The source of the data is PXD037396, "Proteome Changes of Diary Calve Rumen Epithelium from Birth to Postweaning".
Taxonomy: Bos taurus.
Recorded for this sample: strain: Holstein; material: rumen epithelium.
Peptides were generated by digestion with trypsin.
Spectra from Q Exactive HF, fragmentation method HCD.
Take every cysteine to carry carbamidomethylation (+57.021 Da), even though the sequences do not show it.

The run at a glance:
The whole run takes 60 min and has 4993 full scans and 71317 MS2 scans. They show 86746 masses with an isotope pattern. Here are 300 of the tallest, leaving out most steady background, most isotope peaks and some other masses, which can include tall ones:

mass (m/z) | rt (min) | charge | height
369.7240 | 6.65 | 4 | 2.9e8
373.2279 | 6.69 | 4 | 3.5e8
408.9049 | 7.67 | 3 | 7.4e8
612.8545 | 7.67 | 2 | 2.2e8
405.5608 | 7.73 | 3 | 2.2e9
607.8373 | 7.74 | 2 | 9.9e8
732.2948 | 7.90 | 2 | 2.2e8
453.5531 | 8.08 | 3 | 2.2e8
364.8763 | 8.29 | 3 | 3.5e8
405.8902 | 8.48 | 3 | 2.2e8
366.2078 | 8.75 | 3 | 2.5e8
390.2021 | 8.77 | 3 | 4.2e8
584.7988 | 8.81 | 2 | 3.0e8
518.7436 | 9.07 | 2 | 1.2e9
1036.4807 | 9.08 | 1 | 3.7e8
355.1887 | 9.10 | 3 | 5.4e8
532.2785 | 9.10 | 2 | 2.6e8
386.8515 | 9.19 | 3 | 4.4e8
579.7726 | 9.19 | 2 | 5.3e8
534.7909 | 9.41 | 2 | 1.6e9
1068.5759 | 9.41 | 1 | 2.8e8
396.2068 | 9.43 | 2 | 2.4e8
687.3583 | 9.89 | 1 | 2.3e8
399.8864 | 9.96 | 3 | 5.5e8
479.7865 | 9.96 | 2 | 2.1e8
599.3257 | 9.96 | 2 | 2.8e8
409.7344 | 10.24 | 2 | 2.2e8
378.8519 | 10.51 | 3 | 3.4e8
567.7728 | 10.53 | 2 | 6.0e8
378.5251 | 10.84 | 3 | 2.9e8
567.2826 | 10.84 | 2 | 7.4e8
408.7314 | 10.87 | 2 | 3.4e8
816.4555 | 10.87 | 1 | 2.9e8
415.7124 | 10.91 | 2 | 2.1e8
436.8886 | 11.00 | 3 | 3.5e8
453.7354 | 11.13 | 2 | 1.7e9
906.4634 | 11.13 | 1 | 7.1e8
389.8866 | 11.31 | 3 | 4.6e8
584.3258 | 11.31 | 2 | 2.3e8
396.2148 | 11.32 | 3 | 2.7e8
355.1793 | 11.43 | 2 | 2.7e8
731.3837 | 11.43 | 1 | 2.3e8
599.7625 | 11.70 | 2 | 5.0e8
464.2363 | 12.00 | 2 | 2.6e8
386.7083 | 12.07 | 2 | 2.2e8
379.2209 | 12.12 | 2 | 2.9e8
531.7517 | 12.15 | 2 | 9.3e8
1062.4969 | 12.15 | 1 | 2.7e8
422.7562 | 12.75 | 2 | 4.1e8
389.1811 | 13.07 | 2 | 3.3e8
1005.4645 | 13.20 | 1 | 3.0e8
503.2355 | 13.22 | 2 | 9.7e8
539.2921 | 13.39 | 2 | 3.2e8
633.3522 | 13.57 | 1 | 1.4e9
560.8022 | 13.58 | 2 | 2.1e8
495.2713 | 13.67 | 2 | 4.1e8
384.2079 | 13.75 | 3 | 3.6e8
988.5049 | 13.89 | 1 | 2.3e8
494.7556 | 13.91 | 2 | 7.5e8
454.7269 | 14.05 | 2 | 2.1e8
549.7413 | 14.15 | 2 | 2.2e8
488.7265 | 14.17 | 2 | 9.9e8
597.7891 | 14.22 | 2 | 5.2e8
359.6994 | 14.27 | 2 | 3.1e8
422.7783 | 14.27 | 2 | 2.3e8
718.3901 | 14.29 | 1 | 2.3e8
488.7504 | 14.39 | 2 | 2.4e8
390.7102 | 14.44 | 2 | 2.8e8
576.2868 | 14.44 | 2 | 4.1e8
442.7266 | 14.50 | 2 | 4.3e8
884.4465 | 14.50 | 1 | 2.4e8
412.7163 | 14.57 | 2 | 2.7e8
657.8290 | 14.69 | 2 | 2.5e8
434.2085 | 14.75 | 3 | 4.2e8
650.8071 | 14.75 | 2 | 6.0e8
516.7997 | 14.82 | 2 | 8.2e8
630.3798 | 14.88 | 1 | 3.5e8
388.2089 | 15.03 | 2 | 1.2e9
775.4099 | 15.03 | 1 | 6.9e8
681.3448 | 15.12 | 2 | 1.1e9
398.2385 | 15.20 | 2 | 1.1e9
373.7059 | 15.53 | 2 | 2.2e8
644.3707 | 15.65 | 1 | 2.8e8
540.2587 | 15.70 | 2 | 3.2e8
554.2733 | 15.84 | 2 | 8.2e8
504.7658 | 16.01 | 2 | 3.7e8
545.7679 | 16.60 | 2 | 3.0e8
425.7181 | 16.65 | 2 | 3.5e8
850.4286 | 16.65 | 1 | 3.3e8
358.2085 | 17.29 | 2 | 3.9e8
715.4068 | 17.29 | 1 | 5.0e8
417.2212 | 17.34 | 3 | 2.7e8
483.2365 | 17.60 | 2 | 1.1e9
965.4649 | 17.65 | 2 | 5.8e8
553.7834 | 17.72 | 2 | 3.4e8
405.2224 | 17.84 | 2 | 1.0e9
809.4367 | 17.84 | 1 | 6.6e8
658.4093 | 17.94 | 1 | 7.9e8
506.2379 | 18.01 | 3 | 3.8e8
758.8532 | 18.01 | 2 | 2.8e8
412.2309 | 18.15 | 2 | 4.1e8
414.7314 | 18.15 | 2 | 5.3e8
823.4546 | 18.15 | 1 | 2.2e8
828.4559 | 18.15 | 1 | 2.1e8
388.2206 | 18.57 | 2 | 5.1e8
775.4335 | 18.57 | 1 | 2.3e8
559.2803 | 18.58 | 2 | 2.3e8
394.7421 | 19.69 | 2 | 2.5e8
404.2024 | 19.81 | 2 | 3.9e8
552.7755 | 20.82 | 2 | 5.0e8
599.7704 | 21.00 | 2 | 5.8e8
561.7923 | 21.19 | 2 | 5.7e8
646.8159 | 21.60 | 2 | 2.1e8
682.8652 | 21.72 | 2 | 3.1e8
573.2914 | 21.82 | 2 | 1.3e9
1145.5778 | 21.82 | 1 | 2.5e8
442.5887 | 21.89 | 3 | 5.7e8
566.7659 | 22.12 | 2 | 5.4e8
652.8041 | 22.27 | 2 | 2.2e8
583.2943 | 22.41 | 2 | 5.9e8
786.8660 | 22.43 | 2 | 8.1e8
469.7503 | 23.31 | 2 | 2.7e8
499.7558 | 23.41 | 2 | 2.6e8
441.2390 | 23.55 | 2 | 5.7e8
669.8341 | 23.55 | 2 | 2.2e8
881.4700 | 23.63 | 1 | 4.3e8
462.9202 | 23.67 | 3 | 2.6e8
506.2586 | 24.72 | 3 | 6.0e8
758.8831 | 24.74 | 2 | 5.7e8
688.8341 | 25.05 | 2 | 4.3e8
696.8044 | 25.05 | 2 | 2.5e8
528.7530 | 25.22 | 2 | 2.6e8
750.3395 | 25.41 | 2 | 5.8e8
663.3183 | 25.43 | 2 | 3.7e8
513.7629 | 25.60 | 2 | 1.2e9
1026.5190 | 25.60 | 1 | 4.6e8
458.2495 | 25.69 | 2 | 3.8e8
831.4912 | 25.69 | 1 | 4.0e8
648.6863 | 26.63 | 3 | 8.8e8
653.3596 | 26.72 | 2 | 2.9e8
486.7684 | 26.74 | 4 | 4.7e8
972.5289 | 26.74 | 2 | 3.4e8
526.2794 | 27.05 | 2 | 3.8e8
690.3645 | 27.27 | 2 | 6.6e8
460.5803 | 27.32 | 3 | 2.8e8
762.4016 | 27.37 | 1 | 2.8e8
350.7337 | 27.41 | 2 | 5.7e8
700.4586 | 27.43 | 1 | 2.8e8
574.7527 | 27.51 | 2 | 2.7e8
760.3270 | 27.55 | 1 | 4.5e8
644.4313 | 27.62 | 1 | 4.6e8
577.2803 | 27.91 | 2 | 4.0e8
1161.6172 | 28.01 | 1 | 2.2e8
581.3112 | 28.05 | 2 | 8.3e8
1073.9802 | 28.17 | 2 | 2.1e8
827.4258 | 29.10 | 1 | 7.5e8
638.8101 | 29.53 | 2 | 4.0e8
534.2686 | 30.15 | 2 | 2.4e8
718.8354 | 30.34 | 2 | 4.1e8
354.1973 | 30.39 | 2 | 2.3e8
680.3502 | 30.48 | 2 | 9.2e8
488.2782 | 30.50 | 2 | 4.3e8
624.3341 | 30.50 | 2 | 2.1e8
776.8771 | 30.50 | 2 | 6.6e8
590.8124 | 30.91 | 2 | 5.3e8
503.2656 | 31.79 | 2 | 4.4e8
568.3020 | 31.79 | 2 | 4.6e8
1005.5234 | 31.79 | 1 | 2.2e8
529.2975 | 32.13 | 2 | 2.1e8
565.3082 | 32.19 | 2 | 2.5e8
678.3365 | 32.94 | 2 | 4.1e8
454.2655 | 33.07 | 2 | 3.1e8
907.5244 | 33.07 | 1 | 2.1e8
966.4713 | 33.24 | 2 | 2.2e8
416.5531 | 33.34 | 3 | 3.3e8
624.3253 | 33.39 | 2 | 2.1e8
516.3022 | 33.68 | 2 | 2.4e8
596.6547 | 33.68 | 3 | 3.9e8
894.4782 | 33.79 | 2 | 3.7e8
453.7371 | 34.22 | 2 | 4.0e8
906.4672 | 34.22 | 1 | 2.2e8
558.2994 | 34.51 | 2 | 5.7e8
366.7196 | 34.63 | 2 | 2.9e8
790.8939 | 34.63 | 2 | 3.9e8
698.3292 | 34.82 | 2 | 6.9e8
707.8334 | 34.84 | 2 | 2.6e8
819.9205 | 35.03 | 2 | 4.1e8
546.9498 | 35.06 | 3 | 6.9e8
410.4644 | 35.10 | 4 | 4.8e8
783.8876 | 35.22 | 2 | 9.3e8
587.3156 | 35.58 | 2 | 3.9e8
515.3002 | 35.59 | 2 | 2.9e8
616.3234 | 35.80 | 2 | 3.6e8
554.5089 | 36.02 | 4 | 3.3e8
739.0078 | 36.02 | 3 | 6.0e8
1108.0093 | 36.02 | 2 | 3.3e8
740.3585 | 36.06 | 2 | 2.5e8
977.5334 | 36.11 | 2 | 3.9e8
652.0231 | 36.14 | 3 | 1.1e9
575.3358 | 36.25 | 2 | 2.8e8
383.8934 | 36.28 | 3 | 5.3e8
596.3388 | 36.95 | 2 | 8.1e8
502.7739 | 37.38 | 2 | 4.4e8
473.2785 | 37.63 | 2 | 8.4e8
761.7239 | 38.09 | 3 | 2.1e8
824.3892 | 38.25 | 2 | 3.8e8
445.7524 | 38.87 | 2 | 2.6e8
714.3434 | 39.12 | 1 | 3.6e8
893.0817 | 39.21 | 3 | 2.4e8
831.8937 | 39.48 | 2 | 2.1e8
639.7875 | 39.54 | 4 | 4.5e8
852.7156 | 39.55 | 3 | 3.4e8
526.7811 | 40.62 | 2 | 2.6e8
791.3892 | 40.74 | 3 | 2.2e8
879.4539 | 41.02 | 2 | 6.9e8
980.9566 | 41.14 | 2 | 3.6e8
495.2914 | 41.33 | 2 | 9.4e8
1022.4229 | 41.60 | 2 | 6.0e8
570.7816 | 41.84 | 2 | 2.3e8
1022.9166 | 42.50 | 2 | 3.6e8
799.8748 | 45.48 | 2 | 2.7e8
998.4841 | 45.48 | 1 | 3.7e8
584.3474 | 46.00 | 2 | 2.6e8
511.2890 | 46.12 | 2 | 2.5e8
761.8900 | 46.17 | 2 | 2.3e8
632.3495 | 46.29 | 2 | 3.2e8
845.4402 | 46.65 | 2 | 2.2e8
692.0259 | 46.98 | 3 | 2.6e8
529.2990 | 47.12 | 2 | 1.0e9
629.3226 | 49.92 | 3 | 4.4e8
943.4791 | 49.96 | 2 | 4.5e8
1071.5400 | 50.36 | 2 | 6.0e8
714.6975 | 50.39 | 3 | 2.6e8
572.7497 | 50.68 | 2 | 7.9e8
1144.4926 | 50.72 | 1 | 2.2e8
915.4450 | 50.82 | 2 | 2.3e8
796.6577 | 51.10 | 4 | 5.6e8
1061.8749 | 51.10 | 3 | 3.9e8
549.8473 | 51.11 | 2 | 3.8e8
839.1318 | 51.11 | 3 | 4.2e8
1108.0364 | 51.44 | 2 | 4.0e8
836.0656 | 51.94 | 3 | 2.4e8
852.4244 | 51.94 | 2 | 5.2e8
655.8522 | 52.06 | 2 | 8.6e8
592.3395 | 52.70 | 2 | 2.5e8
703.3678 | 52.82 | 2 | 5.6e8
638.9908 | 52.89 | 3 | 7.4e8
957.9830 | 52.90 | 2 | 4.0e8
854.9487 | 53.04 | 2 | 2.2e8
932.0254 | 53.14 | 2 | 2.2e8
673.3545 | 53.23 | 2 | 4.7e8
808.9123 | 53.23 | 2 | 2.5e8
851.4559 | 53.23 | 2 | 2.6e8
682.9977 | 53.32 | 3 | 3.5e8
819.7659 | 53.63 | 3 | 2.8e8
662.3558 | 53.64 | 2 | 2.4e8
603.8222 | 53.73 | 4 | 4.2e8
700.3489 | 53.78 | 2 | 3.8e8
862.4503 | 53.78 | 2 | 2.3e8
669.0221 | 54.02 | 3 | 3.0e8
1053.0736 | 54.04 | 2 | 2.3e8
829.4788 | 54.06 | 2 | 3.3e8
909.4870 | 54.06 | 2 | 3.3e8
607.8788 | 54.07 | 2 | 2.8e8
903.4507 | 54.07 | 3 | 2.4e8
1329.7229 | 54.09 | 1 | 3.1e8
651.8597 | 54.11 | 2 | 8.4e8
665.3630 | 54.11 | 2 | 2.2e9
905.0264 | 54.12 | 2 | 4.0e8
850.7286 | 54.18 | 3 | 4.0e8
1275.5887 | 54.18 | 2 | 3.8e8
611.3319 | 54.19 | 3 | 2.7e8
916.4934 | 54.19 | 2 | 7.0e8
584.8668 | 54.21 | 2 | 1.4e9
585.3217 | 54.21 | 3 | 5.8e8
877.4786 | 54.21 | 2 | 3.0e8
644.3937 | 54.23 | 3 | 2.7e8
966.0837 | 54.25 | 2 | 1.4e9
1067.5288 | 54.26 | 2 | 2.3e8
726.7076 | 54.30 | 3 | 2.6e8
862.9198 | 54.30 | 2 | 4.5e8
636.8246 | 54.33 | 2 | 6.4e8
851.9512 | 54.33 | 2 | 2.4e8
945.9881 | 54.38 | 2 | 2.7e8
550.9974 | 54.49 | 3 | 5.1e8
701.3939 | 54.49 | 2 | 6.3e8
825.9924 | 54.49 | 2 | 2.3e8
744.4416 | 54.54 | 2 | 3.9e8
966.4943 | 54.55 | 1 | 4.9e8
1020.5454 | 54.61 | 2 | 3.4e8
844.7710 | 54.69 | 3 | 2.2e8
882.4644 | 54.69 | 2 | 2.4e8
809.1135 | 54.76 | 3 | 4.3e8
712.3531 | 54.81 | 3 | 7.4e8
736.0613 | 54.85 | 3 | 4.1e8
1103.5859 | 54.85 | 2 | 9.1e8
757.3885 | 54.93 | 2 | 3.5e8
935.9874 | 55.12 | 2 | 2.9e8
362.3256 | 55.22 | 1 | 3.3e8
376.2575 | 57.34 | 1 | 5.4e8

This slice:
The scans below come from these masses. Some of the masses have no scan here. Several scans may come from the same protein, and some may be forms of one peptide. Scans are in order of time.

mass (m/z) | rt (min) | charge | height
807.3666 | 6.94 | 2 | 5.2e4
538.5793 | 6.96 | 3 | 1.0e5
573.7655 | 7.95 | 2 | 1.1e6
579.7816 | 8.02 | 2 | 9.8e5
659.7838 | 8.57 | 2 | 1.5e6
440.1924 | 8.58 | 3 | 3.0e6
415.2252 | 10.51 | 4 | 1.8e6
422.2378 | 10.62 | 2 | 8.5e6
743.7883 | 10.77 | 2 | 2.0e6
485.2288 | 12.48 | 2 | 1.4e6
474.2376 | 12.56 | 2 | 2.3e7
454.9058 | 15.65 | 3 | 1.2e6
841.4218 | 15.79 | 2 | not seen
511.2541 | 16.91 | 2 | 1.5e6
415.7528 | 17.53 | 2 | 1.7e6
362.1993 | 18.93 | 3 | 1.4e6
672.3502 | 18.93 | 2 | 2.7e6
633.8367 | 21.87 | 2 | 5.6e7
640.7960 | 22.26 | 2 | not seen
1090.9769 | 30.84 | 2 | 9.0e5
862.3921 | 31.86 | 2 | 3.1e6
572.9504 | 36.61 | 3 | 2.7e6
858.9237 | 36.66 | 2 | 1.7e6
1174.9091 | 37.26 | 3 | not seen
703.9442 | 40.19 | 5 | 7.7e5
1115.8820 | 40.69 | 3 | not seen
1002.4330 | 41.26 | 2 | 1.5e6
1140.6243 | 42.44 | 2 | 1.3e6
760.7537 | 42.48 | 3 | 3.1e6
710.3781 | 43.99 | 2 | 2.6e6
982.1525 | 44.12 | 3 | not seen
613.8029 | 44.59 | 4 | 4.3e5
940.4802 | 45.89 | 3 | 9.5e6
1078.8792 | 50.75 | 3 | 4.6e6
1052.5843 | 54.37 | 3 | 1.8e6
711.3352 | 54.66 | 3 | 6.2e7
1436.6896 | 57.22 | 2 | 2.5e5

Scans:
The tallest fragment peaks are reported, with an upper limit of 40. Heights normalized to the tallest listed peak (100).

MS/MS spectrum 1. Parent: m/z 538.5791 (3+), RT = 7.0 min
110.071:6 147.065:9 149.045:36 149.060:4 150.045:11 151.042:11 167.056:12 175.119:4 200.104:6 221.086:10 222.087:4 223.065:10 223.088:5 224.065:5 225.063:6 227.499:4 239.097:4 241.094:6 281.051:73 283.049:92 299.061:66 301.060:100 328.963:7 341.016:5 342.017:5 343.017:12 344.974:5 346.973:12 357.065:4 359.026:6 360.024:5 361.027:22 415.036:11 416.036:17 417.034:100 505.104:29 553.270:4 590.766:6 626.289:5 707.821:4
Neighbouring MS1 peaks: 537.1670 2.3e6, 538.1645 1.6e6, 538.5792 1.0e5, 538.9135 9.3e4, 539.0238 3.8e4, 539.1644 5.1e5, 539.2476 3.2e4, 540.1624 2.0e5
Peak identities: 110.071 -> imm(H), 175.119 -> y(1), 200.104 -> b(2), 553.270 -> y(4), 590.766 -> y(9) 2+, 626.289 -> y(10) 2+, 707.821 -> y(11) 2+
Leading candidate: AQYAHSEHHYSQR (0.90)
Source protein: Plakophilin-2 (PKP2, A4IF71)

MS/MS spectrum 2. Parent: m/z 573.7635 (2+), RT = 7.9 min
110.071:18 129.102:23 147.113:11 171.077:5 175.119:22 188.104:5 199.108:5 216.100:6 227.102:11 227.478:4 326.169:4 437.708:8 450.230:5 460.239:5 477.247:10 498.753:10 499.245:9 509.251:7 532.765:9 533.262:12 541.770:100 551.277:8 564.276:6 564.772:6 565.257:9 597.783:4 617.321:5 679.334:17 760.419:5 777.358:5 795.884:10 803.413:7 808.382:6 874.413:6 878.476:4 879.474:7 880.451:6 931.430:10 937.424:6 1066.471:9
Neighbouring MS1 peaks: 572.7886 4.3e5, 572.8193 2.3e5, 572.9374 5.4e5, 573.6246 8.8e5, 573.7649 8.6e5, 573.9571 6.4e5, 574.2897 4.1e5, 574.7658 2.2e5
Peak identities: 129.102 -> y(1)-H2O, 147.113 -> y(1), 188.104 -> a(2), 216.100 -> b(2), 437.708 -> y(8) 2+, 565.257 -> p-NH3 2+, 617.321 -> y(6), 777.358 -> y(7), 874.413 -> y(8), 931.430 -> y(9)
Leading candidate: NTGPCQEAAAK (0.99)
Source protein: serine C-palmitoyltransferase (SPTLC2, A5PKM3)
Apparently also in the isolation window: KPEVAKEEEGATSSTR (3+, m/z 573.62): 175.119 -> y(1), 450.230 -> y(4), 551.277 -> y(5), 679.334 -> y(7), 808.382 -> y(8), 937.424 -> y(9), 1066.471 -> y(10)

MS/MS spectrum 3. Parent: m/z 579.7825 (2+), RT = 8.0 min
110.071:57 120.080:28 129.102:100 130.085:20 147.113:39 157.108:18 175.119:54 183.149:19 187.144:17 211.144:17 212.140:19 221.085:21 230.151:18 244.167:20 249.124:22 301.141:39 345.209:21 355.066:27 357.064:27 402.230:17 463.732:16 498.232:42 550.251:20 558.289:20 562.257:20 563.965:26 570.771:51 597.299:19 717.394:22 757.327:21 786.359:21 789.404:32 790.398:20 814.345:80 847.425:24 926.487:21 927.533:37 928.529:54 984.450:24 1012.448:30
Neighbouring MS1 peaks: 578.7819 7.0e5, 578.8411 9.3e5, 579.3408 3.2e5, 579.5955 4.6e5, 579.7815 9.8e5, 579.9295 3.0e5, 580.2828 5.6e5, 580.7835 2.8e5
Peak identities: 129.102 -> y(1)-H2O, 130.085 -> y(1)-NH3, 147.113 -> y(1), 230.151 -> y(2)-H2O, 345.209 -> y(3), 402.230 -> y(4), 498.232 -> b(4), 562.257 -> y(5), 570.771 -> p-H2O 2+, 597.299 -> b(5), 757.327 -> b(6), 786.359 -> a(7), 814.345 -> b(7), 984.450 -> y(9)-H2O, 1012.448 -> b(9)
Leading candidate: RPEDVCGPTK (0.99)
Source protein: Basement membrane-specific heparan sulfate proteoglycan core protein (HSPG2, A0AAA9TDR0)

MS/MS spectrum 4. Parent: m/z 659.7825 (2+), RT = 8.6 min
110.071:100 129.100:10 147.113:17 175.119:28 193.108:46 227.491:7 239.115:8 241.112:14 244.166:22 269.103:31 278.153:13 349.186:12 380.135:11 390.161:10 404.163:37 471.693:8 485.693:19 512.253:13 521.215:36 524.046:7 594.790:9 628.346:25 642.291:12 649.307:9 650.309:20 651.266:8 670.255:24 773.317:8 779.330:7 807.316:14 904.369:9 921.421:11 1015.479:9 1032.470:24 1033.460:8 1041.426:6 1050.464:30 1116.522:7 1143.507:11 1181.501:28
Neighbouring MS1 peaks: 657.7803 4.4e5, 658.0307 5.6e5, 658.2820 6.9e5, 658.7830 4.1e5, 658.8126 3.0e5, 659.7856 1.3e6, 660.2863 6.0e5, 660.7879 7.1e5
Peak identities: 110.071 -> imm(H), 129.100 -> y(1)-H2O, 147.113 -> y(1), 241.112 -> a(2), 269.103 -> b(2), 278.153 -> y(2), 349.186 -> y(3), 380.135 -> b(3)-H2O, 404.163 -> b(7) 2+, 485.693 -> b(8) 2+, 512.253 -> y(4), 521.215 -> b(9) 2+, 649.307 -> y(5), 651.266 -> p-NH3 2+, 670.255 -> b(6), 807.316 -> b(7), 921.421 -> y(8), 1032.470 -> y(9)-H2O, 1041.426 -> b(9), 1050.464 -> y(9), 1181.501 -> y(10)
Leading candidate: HMETGNHYAMK (0.99)
Source protein: cAMP-dependent protein kinase catalytic subunit alpha (PRKACA, P00517)

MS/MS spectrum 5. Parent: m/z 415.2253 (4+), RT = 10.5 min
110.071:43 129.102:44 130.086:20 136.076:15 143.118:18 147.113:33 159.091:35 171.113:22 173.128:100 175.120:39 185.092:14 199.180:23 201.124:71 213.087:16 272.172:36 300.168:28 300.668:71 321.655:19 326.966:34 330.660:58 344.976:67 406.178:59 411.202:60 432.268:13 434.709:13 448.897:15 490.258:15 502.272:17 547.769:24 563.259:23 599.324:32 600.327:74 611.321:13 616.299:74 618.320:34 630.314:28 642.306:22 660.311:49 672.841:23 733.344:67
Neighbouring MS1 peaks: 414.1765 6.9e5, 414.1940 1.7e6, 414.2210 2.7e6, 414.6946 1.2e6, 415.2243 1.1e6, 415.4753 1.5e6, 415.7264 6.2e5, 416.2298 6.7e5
Peak identities: 110.071 -> imm(H), 173.128 -> a(2), 175.120 -> y(1), 201.124 -> b(2), 272.172 -> y(2), 411.202 -> y(10) 3+, 448.897 -> y(11) 3+, 490.258 -> y(8) 2+, 547.769 -> y(9) 2+, 611.321 -> y(5), 616.299 -> y(10) 2+, 672.841 -> y(11) 2+
Leading candidate: TVIIHDRPDTTHPR (0.99)
Source protein: SAFB-like transcription modulator (SLTM, A0A3Q1NB02)

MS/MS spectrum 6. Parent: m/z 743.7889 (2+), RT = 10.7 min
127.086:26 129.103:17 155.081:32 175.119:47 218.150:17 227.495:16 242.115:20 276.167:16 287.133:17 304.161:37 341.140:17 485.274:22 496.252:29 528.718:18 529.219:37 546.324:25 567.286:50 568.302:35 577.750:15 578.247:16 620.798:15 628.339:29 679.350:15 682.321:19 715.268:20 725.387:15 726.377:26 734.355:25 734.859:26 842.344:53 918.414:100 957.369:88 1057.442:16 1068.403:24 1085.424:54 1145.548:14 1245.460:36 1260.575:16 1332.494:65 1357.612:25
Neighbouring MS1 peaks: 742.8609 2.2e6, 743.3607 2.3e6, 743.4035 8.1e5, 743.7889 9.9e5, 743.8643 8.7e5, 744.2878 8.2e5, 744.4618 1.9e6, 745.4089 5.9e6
Peak identities: 127.086 -> a(2), 155.081 -> b(2), 175.119 -> y(1), 242.115 -> b(3), 276.167 -> y(2), 496.252 -> y(4), 567.286 -> y(5), 682.321 -> y(6), 715.268 -> y(12) 2+, 842.344 -> y(7), 957.369 -> y(8), 1068.403 -> y(9)-NH3, 1085.424 -> y(9), 1245.460 -> y(10), 1332.494 -> y(11)
Leading candidate: GPSCQDCDAGYTR (0.99)
Source protein: Basement membrane-specific heparan sulfate proteoglycan core protein (HSPG2, A0AAA9TDR0)

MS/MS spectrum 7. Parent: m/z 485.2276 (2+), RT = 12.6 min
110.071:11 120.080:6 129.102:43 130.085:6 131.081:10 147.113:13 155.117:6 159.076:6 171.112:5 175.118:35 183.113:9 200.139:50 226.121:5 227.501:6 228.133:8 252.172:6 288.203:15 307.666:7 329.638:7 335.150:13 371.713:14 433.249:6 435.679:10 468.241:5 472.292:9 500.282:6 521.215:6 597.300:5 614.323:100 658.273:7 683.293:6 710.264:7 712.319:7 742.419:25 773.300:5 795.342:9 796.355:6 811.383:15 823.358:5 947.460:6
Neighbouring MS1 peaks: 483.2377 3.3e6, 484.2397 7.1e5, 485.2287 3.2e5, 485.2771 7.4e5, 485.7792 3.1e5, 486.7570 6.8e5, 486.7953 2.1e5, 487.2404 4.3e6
Peak identities: 129.102 -> y(1)-H2O, 130.085 -> y(1)-NH3, 131.081 -> a(2), 147.113 -> y(1), 159.076 -> b(2), 710.264 -> b(7), 712.319 -> y(6), 811.383 -> y(7), 823.358 -> b(8)
Leading candidate: SAVEDEGLK with a sodium ion in place of a proton (+21.982 Da); the site is not settled (0.40)
Source protein: Heat shock 70 kDa protein 1A (HSPA1A, Q27975) (or a close relative), if the peptide is right

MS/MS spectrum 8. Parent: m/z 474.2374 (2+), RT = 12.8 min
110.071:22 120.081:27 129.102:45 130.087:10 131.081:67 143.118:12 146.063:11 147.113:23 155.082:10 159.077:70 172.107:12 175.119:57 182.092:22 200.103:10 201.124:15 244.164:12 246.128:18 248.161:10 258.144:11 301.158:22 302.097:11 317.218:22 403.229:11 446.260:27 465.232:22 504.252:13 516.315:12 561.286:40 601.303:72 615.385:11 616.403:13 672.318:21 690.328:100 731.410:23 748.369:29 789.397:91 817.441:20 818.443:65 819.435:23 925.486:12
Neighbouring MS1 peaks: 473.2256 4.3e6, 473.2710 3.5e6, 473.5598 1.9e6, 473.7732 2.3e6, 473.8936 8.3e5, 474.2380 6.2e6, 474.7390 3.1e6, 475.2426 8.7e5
Peak identities: 129.102 -> y(1)-H2O, 130.087 -> y(1)-NH3, 131.081 -> a(2), 147.113 -> y(1), 159.077 -> b(2), 258.144 -> b(3), 302.097 -> int DEG, 317.218 -> y(3), 446.260 -> y(4), 465.232 -> p-H2O 2+, 561.286 -> y(5), 672.318 -> y(6)-H2O, 690.328 -> y(6), 789.397 -> y(7)
Leading candidate: SAVEDEGLK (0.99)
Source protein: Heat shock 70 kDa protein 1A (HSPA1A, Q27975) (or a close relative)

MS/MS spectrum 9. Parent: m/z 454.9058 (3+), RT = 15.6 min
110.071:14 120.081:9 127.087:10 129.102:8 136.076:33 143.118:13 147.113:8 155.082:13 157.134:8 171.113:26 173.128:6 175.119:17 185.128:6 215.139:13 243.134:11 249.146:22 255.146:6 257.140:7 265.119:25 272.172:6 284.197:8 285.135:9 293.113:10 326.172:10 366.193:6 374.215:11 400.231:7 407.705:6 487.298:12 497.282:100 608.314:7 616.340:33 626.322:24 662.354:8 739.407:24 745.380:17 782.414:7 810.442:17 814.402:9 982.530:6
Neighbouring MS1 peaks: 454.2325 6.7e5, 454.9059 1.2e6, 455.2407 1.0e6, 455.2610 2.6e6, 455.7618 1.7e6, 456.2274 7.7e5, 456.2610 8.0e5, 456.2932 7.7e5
Peak identities: 110.071 -> imm(H), 127.087 -> a(2), 129.102 -> y(1)-H2O, 147.113 -> y(1), 155.082 -> b(2), 782.414 -> y(8), 982.530 -> y(10)
Leading candidate: GPEPSLSSHVGPAK (0.90)
Source protein: Zona occludens protein 1 (TJP1, A0AAA9S4Y0)
Apparently also in the isolation window: VAIEPGAPR (2+, m/z 455.26): 171.113 -> b(2), 175.119 -> y(1), 272.172 -> y(2), 284.197 -> b(3), 400.231 -> y(4), 497.282 -> y(5), 626.322 -> y(6), 739.407 -> y(7), 810.442 -> y(8)

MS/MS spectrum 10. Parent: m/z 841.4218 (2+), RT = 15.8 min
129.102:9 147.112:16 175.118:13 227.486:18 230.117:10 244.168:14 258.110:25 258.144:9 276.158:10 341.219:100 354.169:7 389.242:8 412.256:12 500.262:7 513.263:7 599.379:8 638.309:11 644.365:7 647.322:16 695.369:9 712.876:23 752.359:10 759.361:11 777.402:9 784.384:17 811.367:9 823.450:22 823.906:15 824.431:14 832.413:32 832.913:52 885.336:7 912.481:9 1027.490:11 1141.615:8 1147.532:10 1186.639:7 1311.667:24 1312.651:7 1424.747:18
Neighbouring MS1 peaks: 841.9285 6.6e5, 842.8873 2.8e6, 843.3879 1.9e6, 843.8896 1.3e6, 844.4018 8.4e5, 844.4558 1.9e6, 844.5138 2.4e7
Peak identities: 129.102 -> y(1)-H2O, 147.112 -> y(1), 230.117 -> a(2), 258.110 -> b(2), 258.144 -> y(2)-H2O, 276.158 -> y(2), 354.169 -> b(3)-NH3, 389.242 -> y(3), 500.262 -> y(4)-H2O, 638.309 -> b(6)-NH3, 647.322 -> y(5), 712.876 -> y(12) 2+, 752.359 -> b(7)-H2O, 759.361 -> b(13)-H2O 2+, 777.402 -> y(13) 2+, 784.384 -> y(6), 832.413 -> p-H2O 2+, 832.913 -> p-NH3 2+, 912.481 -> y(7), 1027.490 -> y(8), 1147.532 -> b(10)-NH3, 1311.667 -> y(11), 1424.747 -> y(12)
Leading candidate: QEIGNLDKHEELEK (0.99)
Source protein: serine C-palmitoyltransferase (SPTLC2, A5PKM3)

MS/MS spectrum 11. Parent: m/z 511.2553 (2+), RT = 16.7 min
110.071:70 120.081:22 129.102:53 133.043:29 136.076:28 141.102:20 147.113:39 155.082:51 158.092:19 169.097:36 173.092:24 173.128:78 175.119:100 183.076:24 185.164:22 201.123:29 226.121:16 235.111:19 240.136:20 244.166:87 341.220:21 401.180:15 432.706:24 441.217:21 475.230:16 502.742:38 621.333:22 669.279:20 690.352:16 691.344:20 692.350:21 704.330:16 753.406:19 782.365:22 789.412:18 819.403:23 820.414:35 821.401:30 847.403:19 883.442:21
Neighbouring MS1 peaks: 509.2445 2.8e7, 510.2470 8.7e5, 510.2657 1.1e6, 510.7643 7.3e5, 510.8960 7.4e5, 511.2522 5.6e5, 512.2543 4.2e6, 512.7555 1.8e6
Peak identities: 120.081 -> imm(F), 158.092 -> y(1)-NH3, 175.119 -> y(1), 401.180 -> b(3), 502.742 -> p-NH3 2+, 621.333 -> y(5), 819.403 -> a(7), 847.403 -> b(7)
Leading candidate: REDLGFER (0.90)
Source protein: SAFB-like transcription modulator (SLTM, A0A3Q1NB02)

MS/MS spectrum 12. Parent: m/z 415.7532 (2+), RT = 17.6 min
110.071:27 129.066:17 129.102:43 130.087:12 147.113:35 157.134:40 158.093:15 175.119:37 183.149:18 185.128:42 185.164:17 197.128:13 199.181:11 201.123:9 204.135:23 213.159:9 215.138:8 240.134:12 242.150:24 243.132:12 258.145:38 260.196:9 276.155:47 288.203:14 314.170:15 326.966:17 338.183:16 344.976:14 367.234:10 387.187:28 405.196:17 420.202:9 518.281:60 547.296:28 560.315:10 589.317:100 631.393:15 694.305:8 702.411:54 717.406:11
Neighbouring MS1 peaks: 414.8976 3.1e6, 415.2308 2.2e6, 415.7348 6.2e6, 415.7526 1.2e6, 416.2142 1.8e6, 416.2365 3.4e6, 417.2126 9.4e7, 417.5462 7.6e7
Peak identities: 129.102 -> y(1)-H2O, 130.087 -> y(1)-NH3, 147.113 -> y(1), 258.145 -> y(2)-H2O, 276.155 -> y(2), 314.170 -> int IAE, 387.187 -> y(3)-H2O, 405.196 -> y(3), 589.317 -> y(5), 702.411 -> y(6)
Leading candidate: KIIAEEK (0.90)

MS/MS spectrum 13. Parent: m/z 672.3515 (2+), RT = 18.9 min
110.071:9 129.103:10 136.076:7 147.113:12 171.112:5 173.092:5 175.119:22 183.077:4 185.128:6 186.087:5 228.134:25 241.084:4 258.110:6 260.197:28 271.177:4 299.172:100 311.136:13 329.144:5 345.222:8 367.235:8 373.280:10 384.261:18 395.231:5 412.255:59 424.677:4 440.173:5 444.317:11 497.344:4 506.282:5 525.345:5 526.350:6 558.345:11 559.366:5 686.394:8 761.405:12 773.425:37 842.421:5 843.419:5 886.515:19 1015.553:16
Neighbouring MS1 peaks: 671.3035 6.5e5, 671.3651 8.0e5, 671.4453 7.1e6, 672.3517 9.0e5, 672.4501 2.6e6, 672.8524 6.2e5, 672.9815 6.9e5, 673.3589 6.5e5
Peak identities: 173.092 -> a(2), 175.119 -> y(1), 183.077 -> b(2)-H2O, 311.136 -> b(3)-H2O, 329.144 -> b(3), 345.222 -> y(3), 440.173 -> b(4)-H2O, 558.345 -> y(5), 686.394 -> y(6), 773.425 -> y(7), 886.515 -> y(8), 1015.553 -> y(9)
Leading candidate: EAQELSQNVAVR (0.99)
Source protein: Nucleolar RNA helicase 2 (DDX21, A4FV23)

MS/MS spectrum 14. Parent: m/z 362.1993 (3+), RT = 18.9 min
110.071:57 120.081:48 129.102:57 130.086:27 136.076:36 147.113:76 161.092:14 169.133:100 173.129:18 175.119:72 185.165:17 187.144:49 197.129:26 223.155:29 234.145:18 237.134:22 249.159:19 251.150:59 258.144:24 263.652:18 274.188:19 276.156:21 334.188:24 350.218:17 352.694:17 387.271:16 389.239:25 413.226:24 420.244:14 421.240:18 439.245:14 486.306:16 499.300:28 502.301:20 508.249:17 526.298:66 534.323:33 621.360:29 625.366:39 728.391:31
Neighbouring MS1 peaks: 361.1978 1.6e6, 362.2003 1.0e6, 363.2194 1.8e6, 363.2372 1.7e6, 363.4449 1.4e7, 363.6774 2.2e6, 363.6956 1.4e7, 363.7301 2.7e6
Peak identities: 175.119 -> y(1), 274.188 -> y(2), 387.271 -> y(3), 413.226 -> y(7) 2+, 502.301 -> y(4), 728.391 -> y(6)
Leading candidate: MKPPEDIVR (0.90)
Source protein: Zona occludens protein 1 (TJP1, A0AAA9S4Y0)

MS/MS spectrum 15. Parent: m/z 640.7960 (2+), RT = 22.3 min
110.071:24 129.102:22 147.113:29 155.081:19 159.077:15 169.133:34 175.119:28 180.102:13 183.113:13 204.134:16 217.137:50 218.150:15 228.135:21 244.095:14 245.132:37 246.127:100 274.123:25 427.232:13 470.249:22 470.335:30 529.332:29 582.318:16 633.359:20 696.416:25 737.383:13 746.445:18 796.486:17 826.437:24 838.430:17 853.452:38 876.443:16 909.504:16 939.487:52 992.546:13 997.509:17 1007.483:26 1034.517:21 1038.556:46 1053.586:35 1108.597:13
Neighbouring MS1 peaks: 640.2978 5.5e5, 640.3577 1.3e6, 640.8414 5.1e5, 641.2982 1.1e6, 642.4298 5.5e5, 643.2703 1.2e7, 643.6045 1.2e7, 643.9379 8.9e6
Peak identities: 129.102 -> y(1)-H2O, 147.113 -> y(1), 204.134 -> y(2), 246.127 -> a(2), 274.123 -> b(2), 876.443 -> y(9), 1007.483 -> y(10)
Leading candidate: CIMGQDGTTLGK (0.90)
Source protein: serine C-palmitoyltransferase (SPTLC2, A5PKM3)
Apparently also in the isolation window: ATAGAYIASQTVK (2+, m/z 640.84): 633.359 -> y(6), 746.445 -> y(7), 909.504 -> y(8), 1108.597 -> y(11)

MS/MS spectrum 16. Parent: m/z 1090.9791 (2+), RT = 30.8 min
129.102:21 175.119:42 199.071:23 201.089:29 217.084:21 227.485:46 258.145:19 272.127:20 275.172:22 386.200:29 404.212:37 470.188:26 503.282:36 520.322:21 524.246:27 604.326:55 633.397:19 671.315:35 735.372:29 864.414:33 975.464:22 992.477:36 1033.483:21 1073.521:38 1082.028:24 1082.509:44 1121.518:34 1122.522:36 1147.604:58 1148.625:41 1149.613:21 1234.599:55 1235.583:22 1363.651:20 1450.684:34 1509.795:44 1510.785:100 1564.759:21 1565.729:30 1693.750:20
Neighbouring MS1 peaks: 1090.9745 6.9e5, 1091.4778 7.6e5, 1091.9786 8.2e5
Peak identities: 129.102 -> y(1)-H2O, 199.071 -> int SE-H2O, 201.089 -> b(2), 217.084 -> int SE, 258.145 -> y(2)-NH3, 272.127 -> b(3), 275.172 -> y(2), 386.200 -> y(3)-H2O, 404.212 -> y(3), 470.188 -> b(5)-H2O, 503.282 -> y(4), 604.326 -> y(5), 735.372 -> y(6), 864.414 -> y(7), 975.464 -> y(8)-NH3, 992.477 -> y(8), 1121.518 -> y(9), 1122.522 -> y(9) isotope, 1234.599 -> y(10), 1363.651 -> y(11), 1450.684 -> y(12), 1693.750 -> y(14)
Leading candidate: EAASEENSELEQEMTVEQK (0.99)
Source protein: Nucleolar RNA helicase 2 (DDX21, A4FV23)

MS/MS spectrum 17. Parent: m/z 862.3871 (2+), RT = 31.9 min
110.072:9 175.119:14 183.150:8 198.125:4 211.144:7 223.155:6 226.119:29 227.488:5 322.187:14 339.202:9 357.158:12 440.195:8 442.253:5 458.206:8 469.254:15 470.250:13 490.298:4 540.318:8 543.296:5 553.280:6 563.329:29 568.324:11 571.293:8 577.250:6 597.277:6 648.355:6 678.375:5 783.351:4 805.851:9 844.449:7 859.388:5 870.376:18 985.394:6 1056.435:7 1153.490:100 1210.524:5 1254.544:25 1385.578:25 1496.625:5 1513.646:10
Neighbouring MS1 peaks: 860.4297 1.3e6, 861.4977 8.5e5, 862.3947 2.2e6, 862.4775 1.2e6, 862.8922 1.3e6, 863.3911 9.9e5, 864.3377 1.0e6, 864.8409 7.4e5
Peak identities: 175.119 -> y(1), 183.150 -> a(2), 198.125 -> int PQ-CO, 211.144 -> b(2), 226.119 -> int PQ, 339.202 -> b(3), 357.158 -> int PQM, 458.206 -> int PQMT, 470.250 -> b(4), 543.296 -> a(5), 553.280 -> b(5)-H2O, 571.293 -> b(5), 577.250 -> y(10) 2+, 597.277 -> y(4), 783.351 -> y(6), 805.851 -> y(14) 2+, 870.376 -> y(7), 985.394 -> y(8), 1056.435 -> y(9), 1153.490 -> y(10), 1254.544 -> y(11), 1385.578 -> y(12), 1496.625 -> y(13)-NH3, 1513.646 -> y(13)
Leading candidate: LPQMTPADSGEYVCR (0.99)
Source protein: Basement membrane-specific heparan sulfate proteoglycan core protein (HSPG2, A0AAA9TDR0)

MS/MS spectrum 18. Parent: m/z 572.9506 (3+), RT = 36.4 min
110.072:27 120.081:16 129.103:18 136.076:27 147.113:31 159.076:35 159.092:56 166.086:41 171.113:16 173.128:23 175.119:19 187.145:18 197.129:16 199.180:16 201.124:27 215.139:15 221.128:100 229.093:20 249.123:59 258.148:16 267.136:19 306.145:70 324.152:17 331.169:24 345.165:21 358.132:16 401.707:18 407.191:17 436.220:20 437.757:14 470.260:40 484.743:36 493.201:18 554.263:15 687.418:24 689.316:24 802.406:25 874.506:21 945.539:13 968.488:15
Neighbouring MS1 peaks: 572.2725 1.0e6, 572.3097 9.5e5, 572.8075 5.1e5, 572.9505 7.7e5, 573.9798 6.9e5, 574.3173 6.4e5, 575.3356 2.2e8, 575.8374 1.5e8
Peak identities: 110.072 -> imm(H), 129.103 -> y(1)-H2O, 136.076 -> imm(Y), 147.113 -> y(1), 159.092 -> imm(W), 258.148 -> y(2)-H2O, 436.220 -> y(7) 2+, 470.260 -> y(4), 484.743 -> y(8) 2+, 968.488 -> y(8)
Leading candidate: QSWLAYPHYTPPEK (0.90)
Source protein: Prenylcysteine oxidase 1 (PCYOX1, F1N2K1)

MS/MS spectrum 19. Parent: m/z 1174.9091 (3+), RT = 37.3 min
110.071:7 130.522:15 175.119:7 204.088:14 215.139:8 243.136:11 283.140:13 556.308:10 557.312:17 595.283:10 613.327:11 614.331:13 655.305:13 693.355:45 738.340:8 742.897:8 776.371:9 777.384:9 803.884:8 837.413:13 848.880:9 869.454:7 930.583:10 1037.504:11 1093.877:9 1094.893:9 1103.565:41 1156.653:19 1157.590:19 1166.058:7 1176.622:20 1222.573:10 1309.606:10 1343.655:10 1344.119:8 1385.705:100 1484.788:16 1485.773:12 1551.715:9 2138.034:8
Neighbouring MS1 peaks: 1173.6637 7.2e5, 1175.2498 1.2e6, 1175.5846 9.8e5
Peak identities: 110.071 -> imm(H), 215.139 -> a(2), 243.136 -> b(2), 283.140 -> int PGQ, 595.283 -> int PSSSHV, 693.355 -> y(12) 2+, 738.340 -> b(7), 742.897 -> y(13) 2+, 776.371 -> b(15) 2+, 837.413 -> b(8), 869.454 -> y(7), 1037.504 -> b(10), 1103.565 -> y(9), 1222.573 -> b(12), 1343.655 -> y(24) 2+, 1385.705 -> y(12), 1484.788 -> y(13), 1551.715 -> b(15), 2138.034 -> b(20)
Leading candidate: IEPSSSHVAEGQTLDLN[Deamidated]CVVPGQPHAQVTWHK (0.70) / IEPSSSHVAEGQTLDLNCVVPGQPHAQVTWHK as its M+1 isotope (0.15)
Source protein: Basement membrane-specific heparan sulfate proteoglycan core protein (HSPG2, A0AAA9TDR0)

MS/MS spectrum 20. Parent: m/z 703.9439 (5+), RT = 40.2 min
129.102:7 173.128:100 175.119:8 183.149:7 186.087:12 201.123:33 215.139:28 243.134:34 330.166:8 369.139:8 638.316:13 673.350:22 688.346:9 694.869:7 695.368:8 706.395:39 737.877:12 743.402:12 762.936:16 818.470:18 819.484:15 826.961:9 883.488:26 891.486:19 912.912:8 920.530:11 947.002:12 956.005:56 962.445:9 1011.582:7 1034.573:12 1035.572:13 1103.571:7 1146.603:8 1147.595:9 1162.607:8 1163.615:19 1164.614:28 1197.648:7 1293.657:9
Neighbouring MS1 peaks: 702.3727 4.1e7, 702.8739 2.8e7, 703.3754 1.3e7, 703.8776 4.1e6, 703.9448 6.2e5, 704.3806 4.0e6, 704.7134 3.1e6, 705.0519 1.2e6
Peak identities: 129.102 -> y(1)-H2O, 215.139 -> a(2), 243.134 -> b(2), 330.166 -> b(3), 688.346 -> y(12) 2+, 737.877 -> y(13) 2+, 1103.571 -> y(9)
Leading candidate: IESSSSHVAEGQTLDLNCLVSGQPHAQVTWHK (0.60)
Source protein: Basement membrane-specific heparan sulfate proteoglycan core protein (HSPG2, A0AAA9TDR0), if the peptide is right

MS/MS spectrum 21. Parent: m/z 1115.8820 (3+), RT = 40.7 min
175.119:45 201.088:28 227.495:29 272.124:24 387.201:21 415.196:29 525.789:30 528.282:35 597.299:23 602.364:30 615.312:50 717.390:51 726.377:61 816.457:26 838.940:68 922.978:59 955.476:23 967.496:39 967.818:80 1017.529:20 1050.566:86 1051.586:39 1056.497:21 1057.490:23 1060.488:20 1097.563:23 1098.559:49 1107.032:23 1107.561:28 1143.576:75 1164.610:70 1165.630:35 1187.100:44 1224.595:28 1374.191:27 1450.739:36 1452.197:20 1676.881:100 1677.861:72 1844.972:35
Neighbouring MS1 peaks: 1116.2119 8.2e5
Peak identities: 175.119 -> y(1), 201.088 -> b(2), 272.124 -> b(3), 415.196 -> int PGPY, 525.789 -> y(9) 2+, 528.282 -> int PGPYL, 602.364 -> y(5), 615.312 -> int PGPYLS, 717.390 -> y(6), 816.457 -> y(7), 838.940 -> y(16) 2+, 922.978 -> y(18) 2+, 1050.566 -> y(9), 1060.488 -> b(11), 1143.576 -> y(22) 2+, 1164.610 -> y(10), 1187.100 -> y(23) 2+, 1450.739 -> y(28) 2+, 1676.881 -> y(16), 1844.972 -> y(18)
Leading candidate: AEASSPGPYLSPETNPAPSASAVNPHVDLTNVR (0.90)
Source protein: Zona occludens protein 1 (TJP1, A0AAA9S4Y0)

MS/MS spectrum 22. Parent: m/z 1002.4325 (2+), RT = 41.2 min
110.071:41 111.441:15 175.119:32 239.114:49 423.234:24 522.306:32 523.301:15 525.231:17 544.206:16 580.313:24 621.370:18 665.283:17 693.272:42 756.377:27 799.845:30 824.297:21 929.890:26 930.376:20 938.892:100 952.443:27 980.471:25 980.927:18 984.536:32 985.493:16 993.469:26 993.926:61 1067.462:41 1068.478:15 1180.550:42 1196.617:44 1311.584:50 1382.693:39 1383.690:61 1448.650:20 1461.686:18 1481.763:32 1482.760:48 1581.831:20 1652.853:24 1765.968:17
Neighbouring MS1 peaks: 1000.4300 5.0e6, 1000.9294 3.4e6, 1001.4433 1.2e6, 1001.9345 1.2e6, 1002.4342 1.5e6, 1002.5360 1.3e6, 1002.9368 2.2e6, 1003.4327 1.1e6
Peak identities: 110.071 -> imm(H), 175.119 -> y(1), 525.231 -> y(8)-H2O 2+, 580.313 -> y(4), 665.283 -> a(6), 693.272 -> b(6), 952.443 -> y(7), 993.926 -> p-NH3 2+, 1067.462 -> y(8), 1180.550 -> y(9), 1311.584 -> y(10), 1448.650 -> y(11)
Leading candidate: WNGN[Ammonia-loss]THMIDQEDLYER (0.20) / WN[Ammonia-loss]GNTHMIDQEDLYER (0.15)
Source protein: Prenylcysteine oxidase 1 (PCYOX1, F1N2K1), if the peptide is right

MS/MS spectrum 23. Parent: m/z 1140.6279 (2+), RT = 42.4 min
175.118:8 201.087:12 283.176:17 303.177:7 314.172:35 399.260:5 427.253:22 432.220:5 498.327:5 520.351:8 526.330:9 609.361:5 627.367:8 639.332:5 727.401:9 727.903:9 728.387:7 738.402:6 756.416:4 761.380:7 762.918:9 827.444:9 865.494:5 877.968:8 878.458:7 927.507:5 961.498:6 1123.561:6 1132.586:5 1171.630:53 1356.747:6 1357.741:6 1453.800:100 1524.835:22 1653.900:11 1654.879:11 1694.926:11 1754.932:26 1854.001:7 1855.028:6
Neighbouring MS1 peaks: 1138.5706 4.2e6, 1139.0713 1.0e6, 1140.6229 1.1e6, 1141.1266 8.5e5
Peak identities: 175.118 -> y(1), 201.087 -> b(2), 283.176 -> int PGK, 303.177 -> y(2), 314.172 -> b(3), 399.260 -> a(4), 427.253 -> b(4), 432.220 -> y(3), 498.327 -> a(5), 526.330 -> b(5), 609.361 -> b(6)-H2O, 627.367 -> b(6), 727.401 -> y(13) 2+, 727.903 -> y(13) 2+ isotope, 738.402 -> b(7)-H2O, 756.416 -> b(7), 761.380 -> y(6), 762.918 -> y(14) 2+, 827.444 -> b(8), 877.968 -> y(16) 2+, 927.507 -> y(17) 2+, 961.498 -> y(8), 1171.630 -> y(10), 1356.747 -> y(12), 1357.741 -> y(12) isotope, 1453.800 -> y(13), 1524.835 -> y(14), 1653.900 -> y(15), 1754.932 -> y(16), 1854.001 -> y(17)
Leading candidate: AELLVTEAPGKPITVTVEEQR (0.99)
Source protein: Basement membrane-specific heparan sulfate proteoglycan core protein (HSPG2, A0AAA9TDR0)

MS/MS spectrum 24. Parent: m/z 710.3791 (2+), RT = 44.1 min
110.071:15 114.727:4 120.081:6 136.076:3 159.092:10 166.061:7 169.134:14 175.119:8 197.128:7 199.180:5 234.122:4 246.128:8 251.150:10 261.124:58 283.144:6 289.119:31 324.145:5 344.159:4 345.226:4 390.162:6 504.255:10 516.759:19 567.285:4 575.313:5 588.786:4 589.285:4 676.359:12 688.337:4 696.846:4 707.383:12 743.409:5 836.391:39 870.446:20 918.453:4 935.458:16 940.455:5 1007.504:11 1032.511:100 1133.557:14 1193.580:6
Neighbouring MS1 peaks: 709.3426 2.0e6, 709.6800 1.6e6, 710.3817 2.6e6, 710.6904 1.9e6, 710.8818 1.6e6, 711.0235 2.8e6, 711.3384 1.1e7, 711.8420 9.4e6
Peak identities: 110.071 -> imm(H), 120.081 -> imm(F), 136.076 -> imm(Y), 159.092 -> imm(W), 175.119 -> y(1), 199.180 -> a(2), 504.255 -> y(8) 2+, 588.786 -> y(9)-NH3 2+, 589.285 -> y(9)-NH3 2+ isotope, 707.383 -> y(6), 870.446 -> y(7), 1007.504 -> y(8), 1193.580 -> y(9)
Leading candidate: LIWHYGFQSLR (0.99)
Source protein: Prenylcysteine oxidase 1 (PCYOX1, F1N2K1)

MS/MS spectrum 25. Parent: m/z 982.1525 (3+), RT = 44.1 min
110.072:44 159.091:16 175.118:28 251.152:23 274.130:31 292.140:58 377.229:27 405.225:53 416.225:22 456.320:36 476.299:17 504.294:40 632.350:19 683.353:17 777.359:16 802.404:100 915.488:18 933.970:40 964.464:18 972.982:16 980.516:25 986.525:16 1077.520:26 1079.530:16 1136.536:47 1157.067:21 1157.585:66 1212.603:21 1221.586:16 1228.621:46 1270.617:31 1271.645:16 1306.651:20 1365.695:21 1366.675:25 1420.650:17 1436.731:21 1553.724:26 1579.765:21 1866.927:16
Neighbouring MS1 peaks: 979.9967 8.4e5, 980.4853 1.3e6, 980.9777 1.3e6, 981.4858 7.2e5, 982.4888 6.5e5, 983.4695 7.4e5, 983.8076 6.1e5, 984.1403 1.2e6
Peak identities: 110.072 -> imm(H), 159.091 -> imm(W), 175.118 -> y(1), 251.152 -> int HL, 274.130 -> b(3)-H2O, 292.140 -> b(3), 377.229 -> a(4), 405.225 -> b(4), 476.299 -> a(5), 504.294 -> b(5), 632.350 -> b(6), 683.353 -> y(13) 2+, 802.404 -> y(7), 915.488 -> y(8), 933.970 -> y(17) 2+, 986.525 -> y(9), 1077.520 -> b(11), 1157.585 -> y(11), 1228.621 -> y(12), 1365.695 -> y(13), 1436.731 -> y(14), 1866.927 -> y(17)
Leading candidate: GPHLVQSDGSVPFWAHAGNAIPSSDQIR as its M+1 isotope (0.90)
Source protein: Lectin, mannose binding 1 (LMAN1, F1ME46)

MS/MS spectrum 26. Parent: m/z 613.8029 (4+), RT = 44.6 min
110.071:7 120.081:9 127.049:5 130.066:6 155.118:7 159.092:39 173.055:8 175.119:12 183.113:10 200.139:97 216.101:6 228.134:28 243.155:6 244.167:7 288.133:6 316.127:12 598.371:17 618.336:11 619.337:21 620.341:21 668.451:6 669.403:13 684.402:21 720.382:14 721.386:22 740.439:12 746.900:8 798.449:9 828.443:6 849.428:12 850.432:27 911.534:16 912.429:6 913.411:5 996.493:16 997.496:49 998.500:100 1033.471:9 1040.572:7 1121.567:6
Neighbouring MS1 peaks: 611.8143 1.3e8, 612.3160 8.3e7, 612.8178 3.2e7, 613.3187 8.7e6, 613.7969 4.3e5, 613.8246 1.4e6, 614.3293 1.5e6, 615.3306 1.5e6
Peak identities: 110.071 -> imm(H), 120.081 -> imm(F), 159.092 -> imm(W), 173.055 -> b(2), 244.167 -> y(2), 746.900 -> y(13) 2+, 828.443 -> y(14) 2+
Leading candidate: GDGPWFHYPTIDKELIDHSPK (0.60)
Source protein: NADH dehydrogenase [ubiquinone] 1 beta subcomplex subunit 5, mitochondrial (NDUFB5, Q02380), if the peptide is right

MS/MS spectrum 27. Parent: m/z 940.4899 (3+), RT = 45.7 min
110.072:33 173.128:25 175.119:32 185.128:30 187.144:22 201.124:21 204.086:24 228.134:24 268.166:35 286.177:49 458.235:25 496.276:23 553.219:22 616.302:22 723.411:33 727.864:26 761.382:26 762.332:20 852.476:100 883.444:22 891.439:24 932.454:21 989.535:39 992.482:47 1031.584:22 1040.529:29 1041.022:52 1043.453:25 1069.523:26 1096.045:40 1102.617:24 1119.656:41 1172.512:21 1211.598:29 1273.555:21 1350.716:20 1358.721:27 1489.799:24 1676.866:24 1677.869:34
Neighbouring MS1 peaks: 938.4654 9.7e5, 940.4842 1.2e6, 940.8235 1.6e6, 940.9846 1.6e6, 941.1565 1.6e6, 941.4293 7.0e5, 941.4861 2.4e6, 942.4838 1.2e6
Peak identities: 110.072 -> imm(H), 185.128 -> b(2), 268.166 -> b(3)-H2O, 286.177 -> b(3), 496.276 -> b(5)-NH3, 723.411 -> b(7)-NH3, 852.476 -> y(7), 883.444 -> y(16) 2+, 989.535 -> y(8), 1040.529 -> y(19) 2+, 1041.022 -> y(19) 2+ isotope, 1096.045 -> y(20)-NH3 2+, 1102.617 -> y(9), 1489.799 -> y(14)
Leading candidate: LATLNVQGQEFESGGSVIHPLNLHMK (0.90)
Source protein: Prenylcysteine oxidase 1 (PCYOX1, F1N2K1)

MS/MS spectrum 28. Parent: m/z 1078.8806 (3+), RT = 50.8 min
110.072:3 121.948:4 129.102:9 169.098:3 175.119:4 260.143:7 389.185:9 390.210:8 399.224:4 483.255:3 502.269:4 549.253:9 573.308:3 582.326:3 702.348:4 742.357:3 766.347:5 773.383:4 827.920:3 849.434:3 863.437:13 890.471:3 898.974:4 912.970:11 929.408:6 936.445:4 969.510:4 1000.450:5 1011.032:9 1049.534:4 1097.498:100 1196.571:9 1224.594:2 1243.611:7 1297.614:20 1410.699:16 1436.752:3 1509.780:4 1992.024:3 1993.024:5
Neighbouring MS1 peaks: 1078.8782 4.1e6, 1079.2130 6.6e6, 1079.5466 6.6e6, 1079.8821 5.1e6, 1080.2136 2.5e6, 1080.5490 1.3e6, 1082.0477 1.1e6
Peak identities: 110.072 -> imm(H), 169.098 -> int PA, 175.119 -> y(1), 260.143 -> b(2), 389.185 -> b(3), 390.210 -> y(3), 483.255 -> int PVTNA, 502.269 -> b(4), 549.253 -> y(9) 2+, 573.308 -> b(5), 582.326 -> int PVTNAV, 702.348 -> b(6), 766.347 -> y(6), 773.383 -> b(7), 827.920 -> b(15) 2+, 863.437 -> b(16) 2+, 912.970 -> b(17) 2+, 929.408 -> y(7), 936.445 -> b(8), 969.510 -> b(18) 2+, 1000.450 -> y(8), 1011.032 -> b(19)-H2O 2+, 1049.534 -> b(9), 1097.498 -> y(9), 1196.571 -> y(10), 1243.611 -> b(11), 1297.614 -> y(11), 1410.699 -> y(12), 1509.780 -> y(13), 1992.024 -> y(18), 1993.024 -> y(18) isotope
Leading candidate: MKEIAEAYLGHPVTNAVITVPAYFNDSQR (0.99)
Source protein: Heat shock 70 kDa protein 1A (HSPA1A, Q27975) (or a close relative)

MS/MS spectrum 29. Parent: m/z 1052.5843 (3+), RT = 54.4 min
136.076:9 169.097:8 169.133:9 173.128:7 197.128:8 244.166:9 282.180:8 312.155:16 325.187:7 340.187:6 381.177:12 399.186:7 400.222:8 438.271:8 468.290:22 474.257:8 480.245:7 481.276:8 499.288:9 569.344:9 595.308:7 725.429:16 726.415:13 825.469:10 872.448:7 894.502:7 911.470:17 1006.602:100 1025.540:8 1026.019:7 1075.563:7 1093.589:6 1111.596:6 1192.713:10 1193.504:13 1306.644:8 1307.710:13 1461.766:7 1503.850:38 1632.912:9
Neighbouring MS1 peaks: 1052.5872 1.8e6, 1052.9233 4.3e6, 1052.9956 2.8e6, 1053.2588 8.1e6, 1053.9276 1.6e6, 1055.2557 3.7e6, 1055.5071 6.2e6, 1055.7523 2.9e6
Peak identities: 169.097 -> int PA, 169.133 -> int VP-CO, 197.128 -> int VP, 282.180 -> int PAL, 312.155 -> int PVD, 340.187 -> int PLE, 399.186 -> int PVDS, 400.222 -> b(5), 438.271 -> int PALGV, 468.290 -> y(4), 481.276 -> b(6)-H2O, 499.288 -> b(6), 569.344 -> y(5), 595.308 -> int PVDSVP, 725.429 -> y(7), 1006.602 -> y(10), 1093.589 -> b(12)-H2O, 1111.596 -> b(12), 1192.713 -> y(12), 1307.710 -> y(13), 1503.850 -> y(15), 1632.912 -> y(16)
Leading candidate: VVGGSVPLESSVLVSIEPVDSVPALGVTPPVR (0.90)
Source protein: Basement membrane-specific heparan sulfate proteoglycan core protein (HSPG2, A0AAA9TDR0)

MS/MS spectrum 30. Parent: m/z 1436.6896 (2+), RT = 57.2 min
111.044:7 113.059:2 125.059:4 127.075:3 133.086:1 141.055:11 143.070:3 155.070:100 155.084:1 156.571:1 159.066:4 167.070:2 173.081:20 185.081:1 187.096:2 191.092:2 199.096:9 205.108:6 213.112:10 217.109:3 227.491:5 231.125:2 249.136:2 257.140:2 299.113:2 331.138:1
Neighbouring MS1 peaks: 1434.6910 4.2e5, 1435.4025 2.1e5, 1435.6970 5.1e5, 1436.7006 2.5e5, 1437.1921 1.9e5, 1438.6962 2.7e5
Peak identities: nothing assigned
Leading candidate: no peptide assigned

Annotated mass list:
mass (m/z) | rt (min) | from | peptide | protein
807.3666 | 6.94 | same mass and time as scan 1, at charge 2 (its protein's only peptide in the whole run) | AQYAHSEHHYSQR | PKP2 (rests on one peptide)
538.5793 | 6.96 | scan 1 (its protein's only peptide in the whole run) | AQYAHSEHHYSQR | PKP2 (rests on one peptide)
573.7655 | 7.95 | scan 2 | NTGPCQEAAAK | SPTLC2
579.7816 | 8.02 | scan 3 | RPEDVCGPTK | HSPG2
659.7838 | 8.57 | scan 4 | HMETGNHYAMK | PRKACA
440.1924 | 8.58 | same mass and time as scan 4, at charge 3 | HMETGNHYAMK | PRKACA
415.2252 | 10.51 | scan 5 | TVIIHDRPDTTHPR | SLTM
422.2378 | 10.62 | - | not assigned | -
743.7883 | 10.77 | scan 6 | GPSCQDCDAGYTR | HSPG2
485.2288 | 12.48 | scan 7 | SAVEDEGLK and a sodium ion in place of a proton (+21.982 Da), position not fixed by the fragments (only a guess) | HSPA1A (or a close relative), if the peptide is right
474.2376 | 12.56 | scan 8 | SAVEDEGLK | HSPA1A (or a close relative)
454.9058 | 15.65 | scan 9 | GPEPSLSSHVGPAK | TJP1
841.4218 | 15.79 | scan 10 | QEIGNLDKHEELEK | SPTLC2
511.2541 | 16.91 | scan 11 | REDLGFER | SLTM
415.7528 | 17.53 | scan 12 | KIIAEEK | -
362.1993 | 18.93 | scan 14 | MKPPEDIVR | TJP1
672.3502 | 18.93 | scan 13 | EAQELSQNVAVR | DDX21
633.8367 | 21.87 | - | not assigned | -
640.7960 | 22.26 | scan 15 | CIMGQDGTTLGK | SPTLC2
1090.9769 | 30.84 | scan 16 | EAASEENSELEQEMTVEQK | DDX21
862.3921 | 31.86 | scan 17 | LPQMTPADSGEYVCR | HSPG2
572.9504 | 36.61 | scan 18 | QSWLAYPHYTPPEK | PCYOX1
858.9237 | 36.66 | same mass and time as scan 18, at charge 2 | QSWLAYPHYTPPEK | PCYOX1
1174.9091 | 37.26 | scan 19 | IEPSSSHVAEGQTLDLN[Deamidated]CVVPGQPHAQVTWHK (uncertain) | HSPG2
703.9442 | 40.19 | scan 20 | IESSSSHVAEGQTLDLNCLVSGQPHAQVTWHK (uncertain) | HSPG2, if the peptide is right
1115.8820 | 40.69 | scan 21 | AEASSPGPYLSPETNPAPSASAVNPHVDLTNVR | TJP1
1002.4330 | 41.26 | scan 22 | WNGN[Ammonia-loss]THMIDQEDLYER (only a guess) | PCYOX1, if the peptide is right
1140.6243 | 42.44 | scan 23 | AELLVTEAPGKPITVTVEEQR | HSPG2
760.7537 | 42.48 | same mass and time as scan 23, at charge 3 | AELLVTEAPGKPITVTVEEQR | HSPG2
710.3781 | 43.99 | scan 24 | LIWHYGFQSLR | PCYOX1
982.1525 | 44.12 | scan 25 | GPHLVQSDGSVPFWAHAGNAIPSSDQIR as its M+1 isotope | LMAN1
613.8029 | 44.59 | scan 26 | GDGPWFHYPTIDKELIDHSPK (uncertain) | NDUFB5, if the peptide is right
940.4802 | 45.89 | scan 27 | LATLNVQGQEFESGGSVIHPLNLHMK | PCYOX1
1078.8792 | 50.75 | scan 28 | MKEIAEAYLGHPVTNAVITVPAYFNDSQR | HSPA1A (or a close relative)
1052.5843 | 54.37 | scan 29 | VVGGSVPLESSVLVSIEPVDSVPALGVTPPVR | HSPG2
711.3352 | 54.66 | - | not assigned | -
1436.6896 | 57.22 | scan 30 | not assigned | -

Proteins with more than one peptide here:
- Scans 2, 10 and 15: 3 peptides of serine C-palmitoyltransferase (SPTLC2, A5PKM3). These scans cover residues 184-194, 208-221 and 425-436 of its 562 residues.
- Scans 3, 6, 17, 19, 23 and 29: 6 peptides of Basement membrane-specific heparan sulfate proteoglycan core protein (HSPG2, A0AAA9TDR0). These scans cover residues 364-373, 1135-1147, 1761-1781, 2356-2387, 2420-2451 and 2501-2515 of its 4401 residues. Scan 20 may belong here too.
- Scans 5 and 11: 2 peptides of SAFB-like transcription modulator (SLTM, A0A3Q1NB02). These scans cover residues 811-818 and 852-865 of its 1031 residues.
- Scans 8 and 28: 2 peptides of Heat shock 70 kDa protein 1A (HSPA1A, Q27975). These scans cover residues 127-155 and 551-559 of its 641 residues. Each could also come from a close relative. Scan 7 may belong here too.
- Scans 9, 14 and 21: 3 peptides of Zona occludens protein 1 (TJP1, A0AAA9S4Y0). These scans cover residues 1015-1047, 1080-1093 and 1421-1429 of its 1855 residues.
- Scans 13 and 16: 2 peptides of Nucleolar RNA helicase 2 (DDX21, A4FV23). These scans cover residues 167-185 and 451-462 of its 784 residues.
- Scans 18, 24 and 27: 3 peptides of Prenylcysteine oxidase 1 (PCYOX1, F1N2K1). These scans cover residues 78-103, 144-154 and 434-447 of its 508 residues. Scan 22 may belong here too.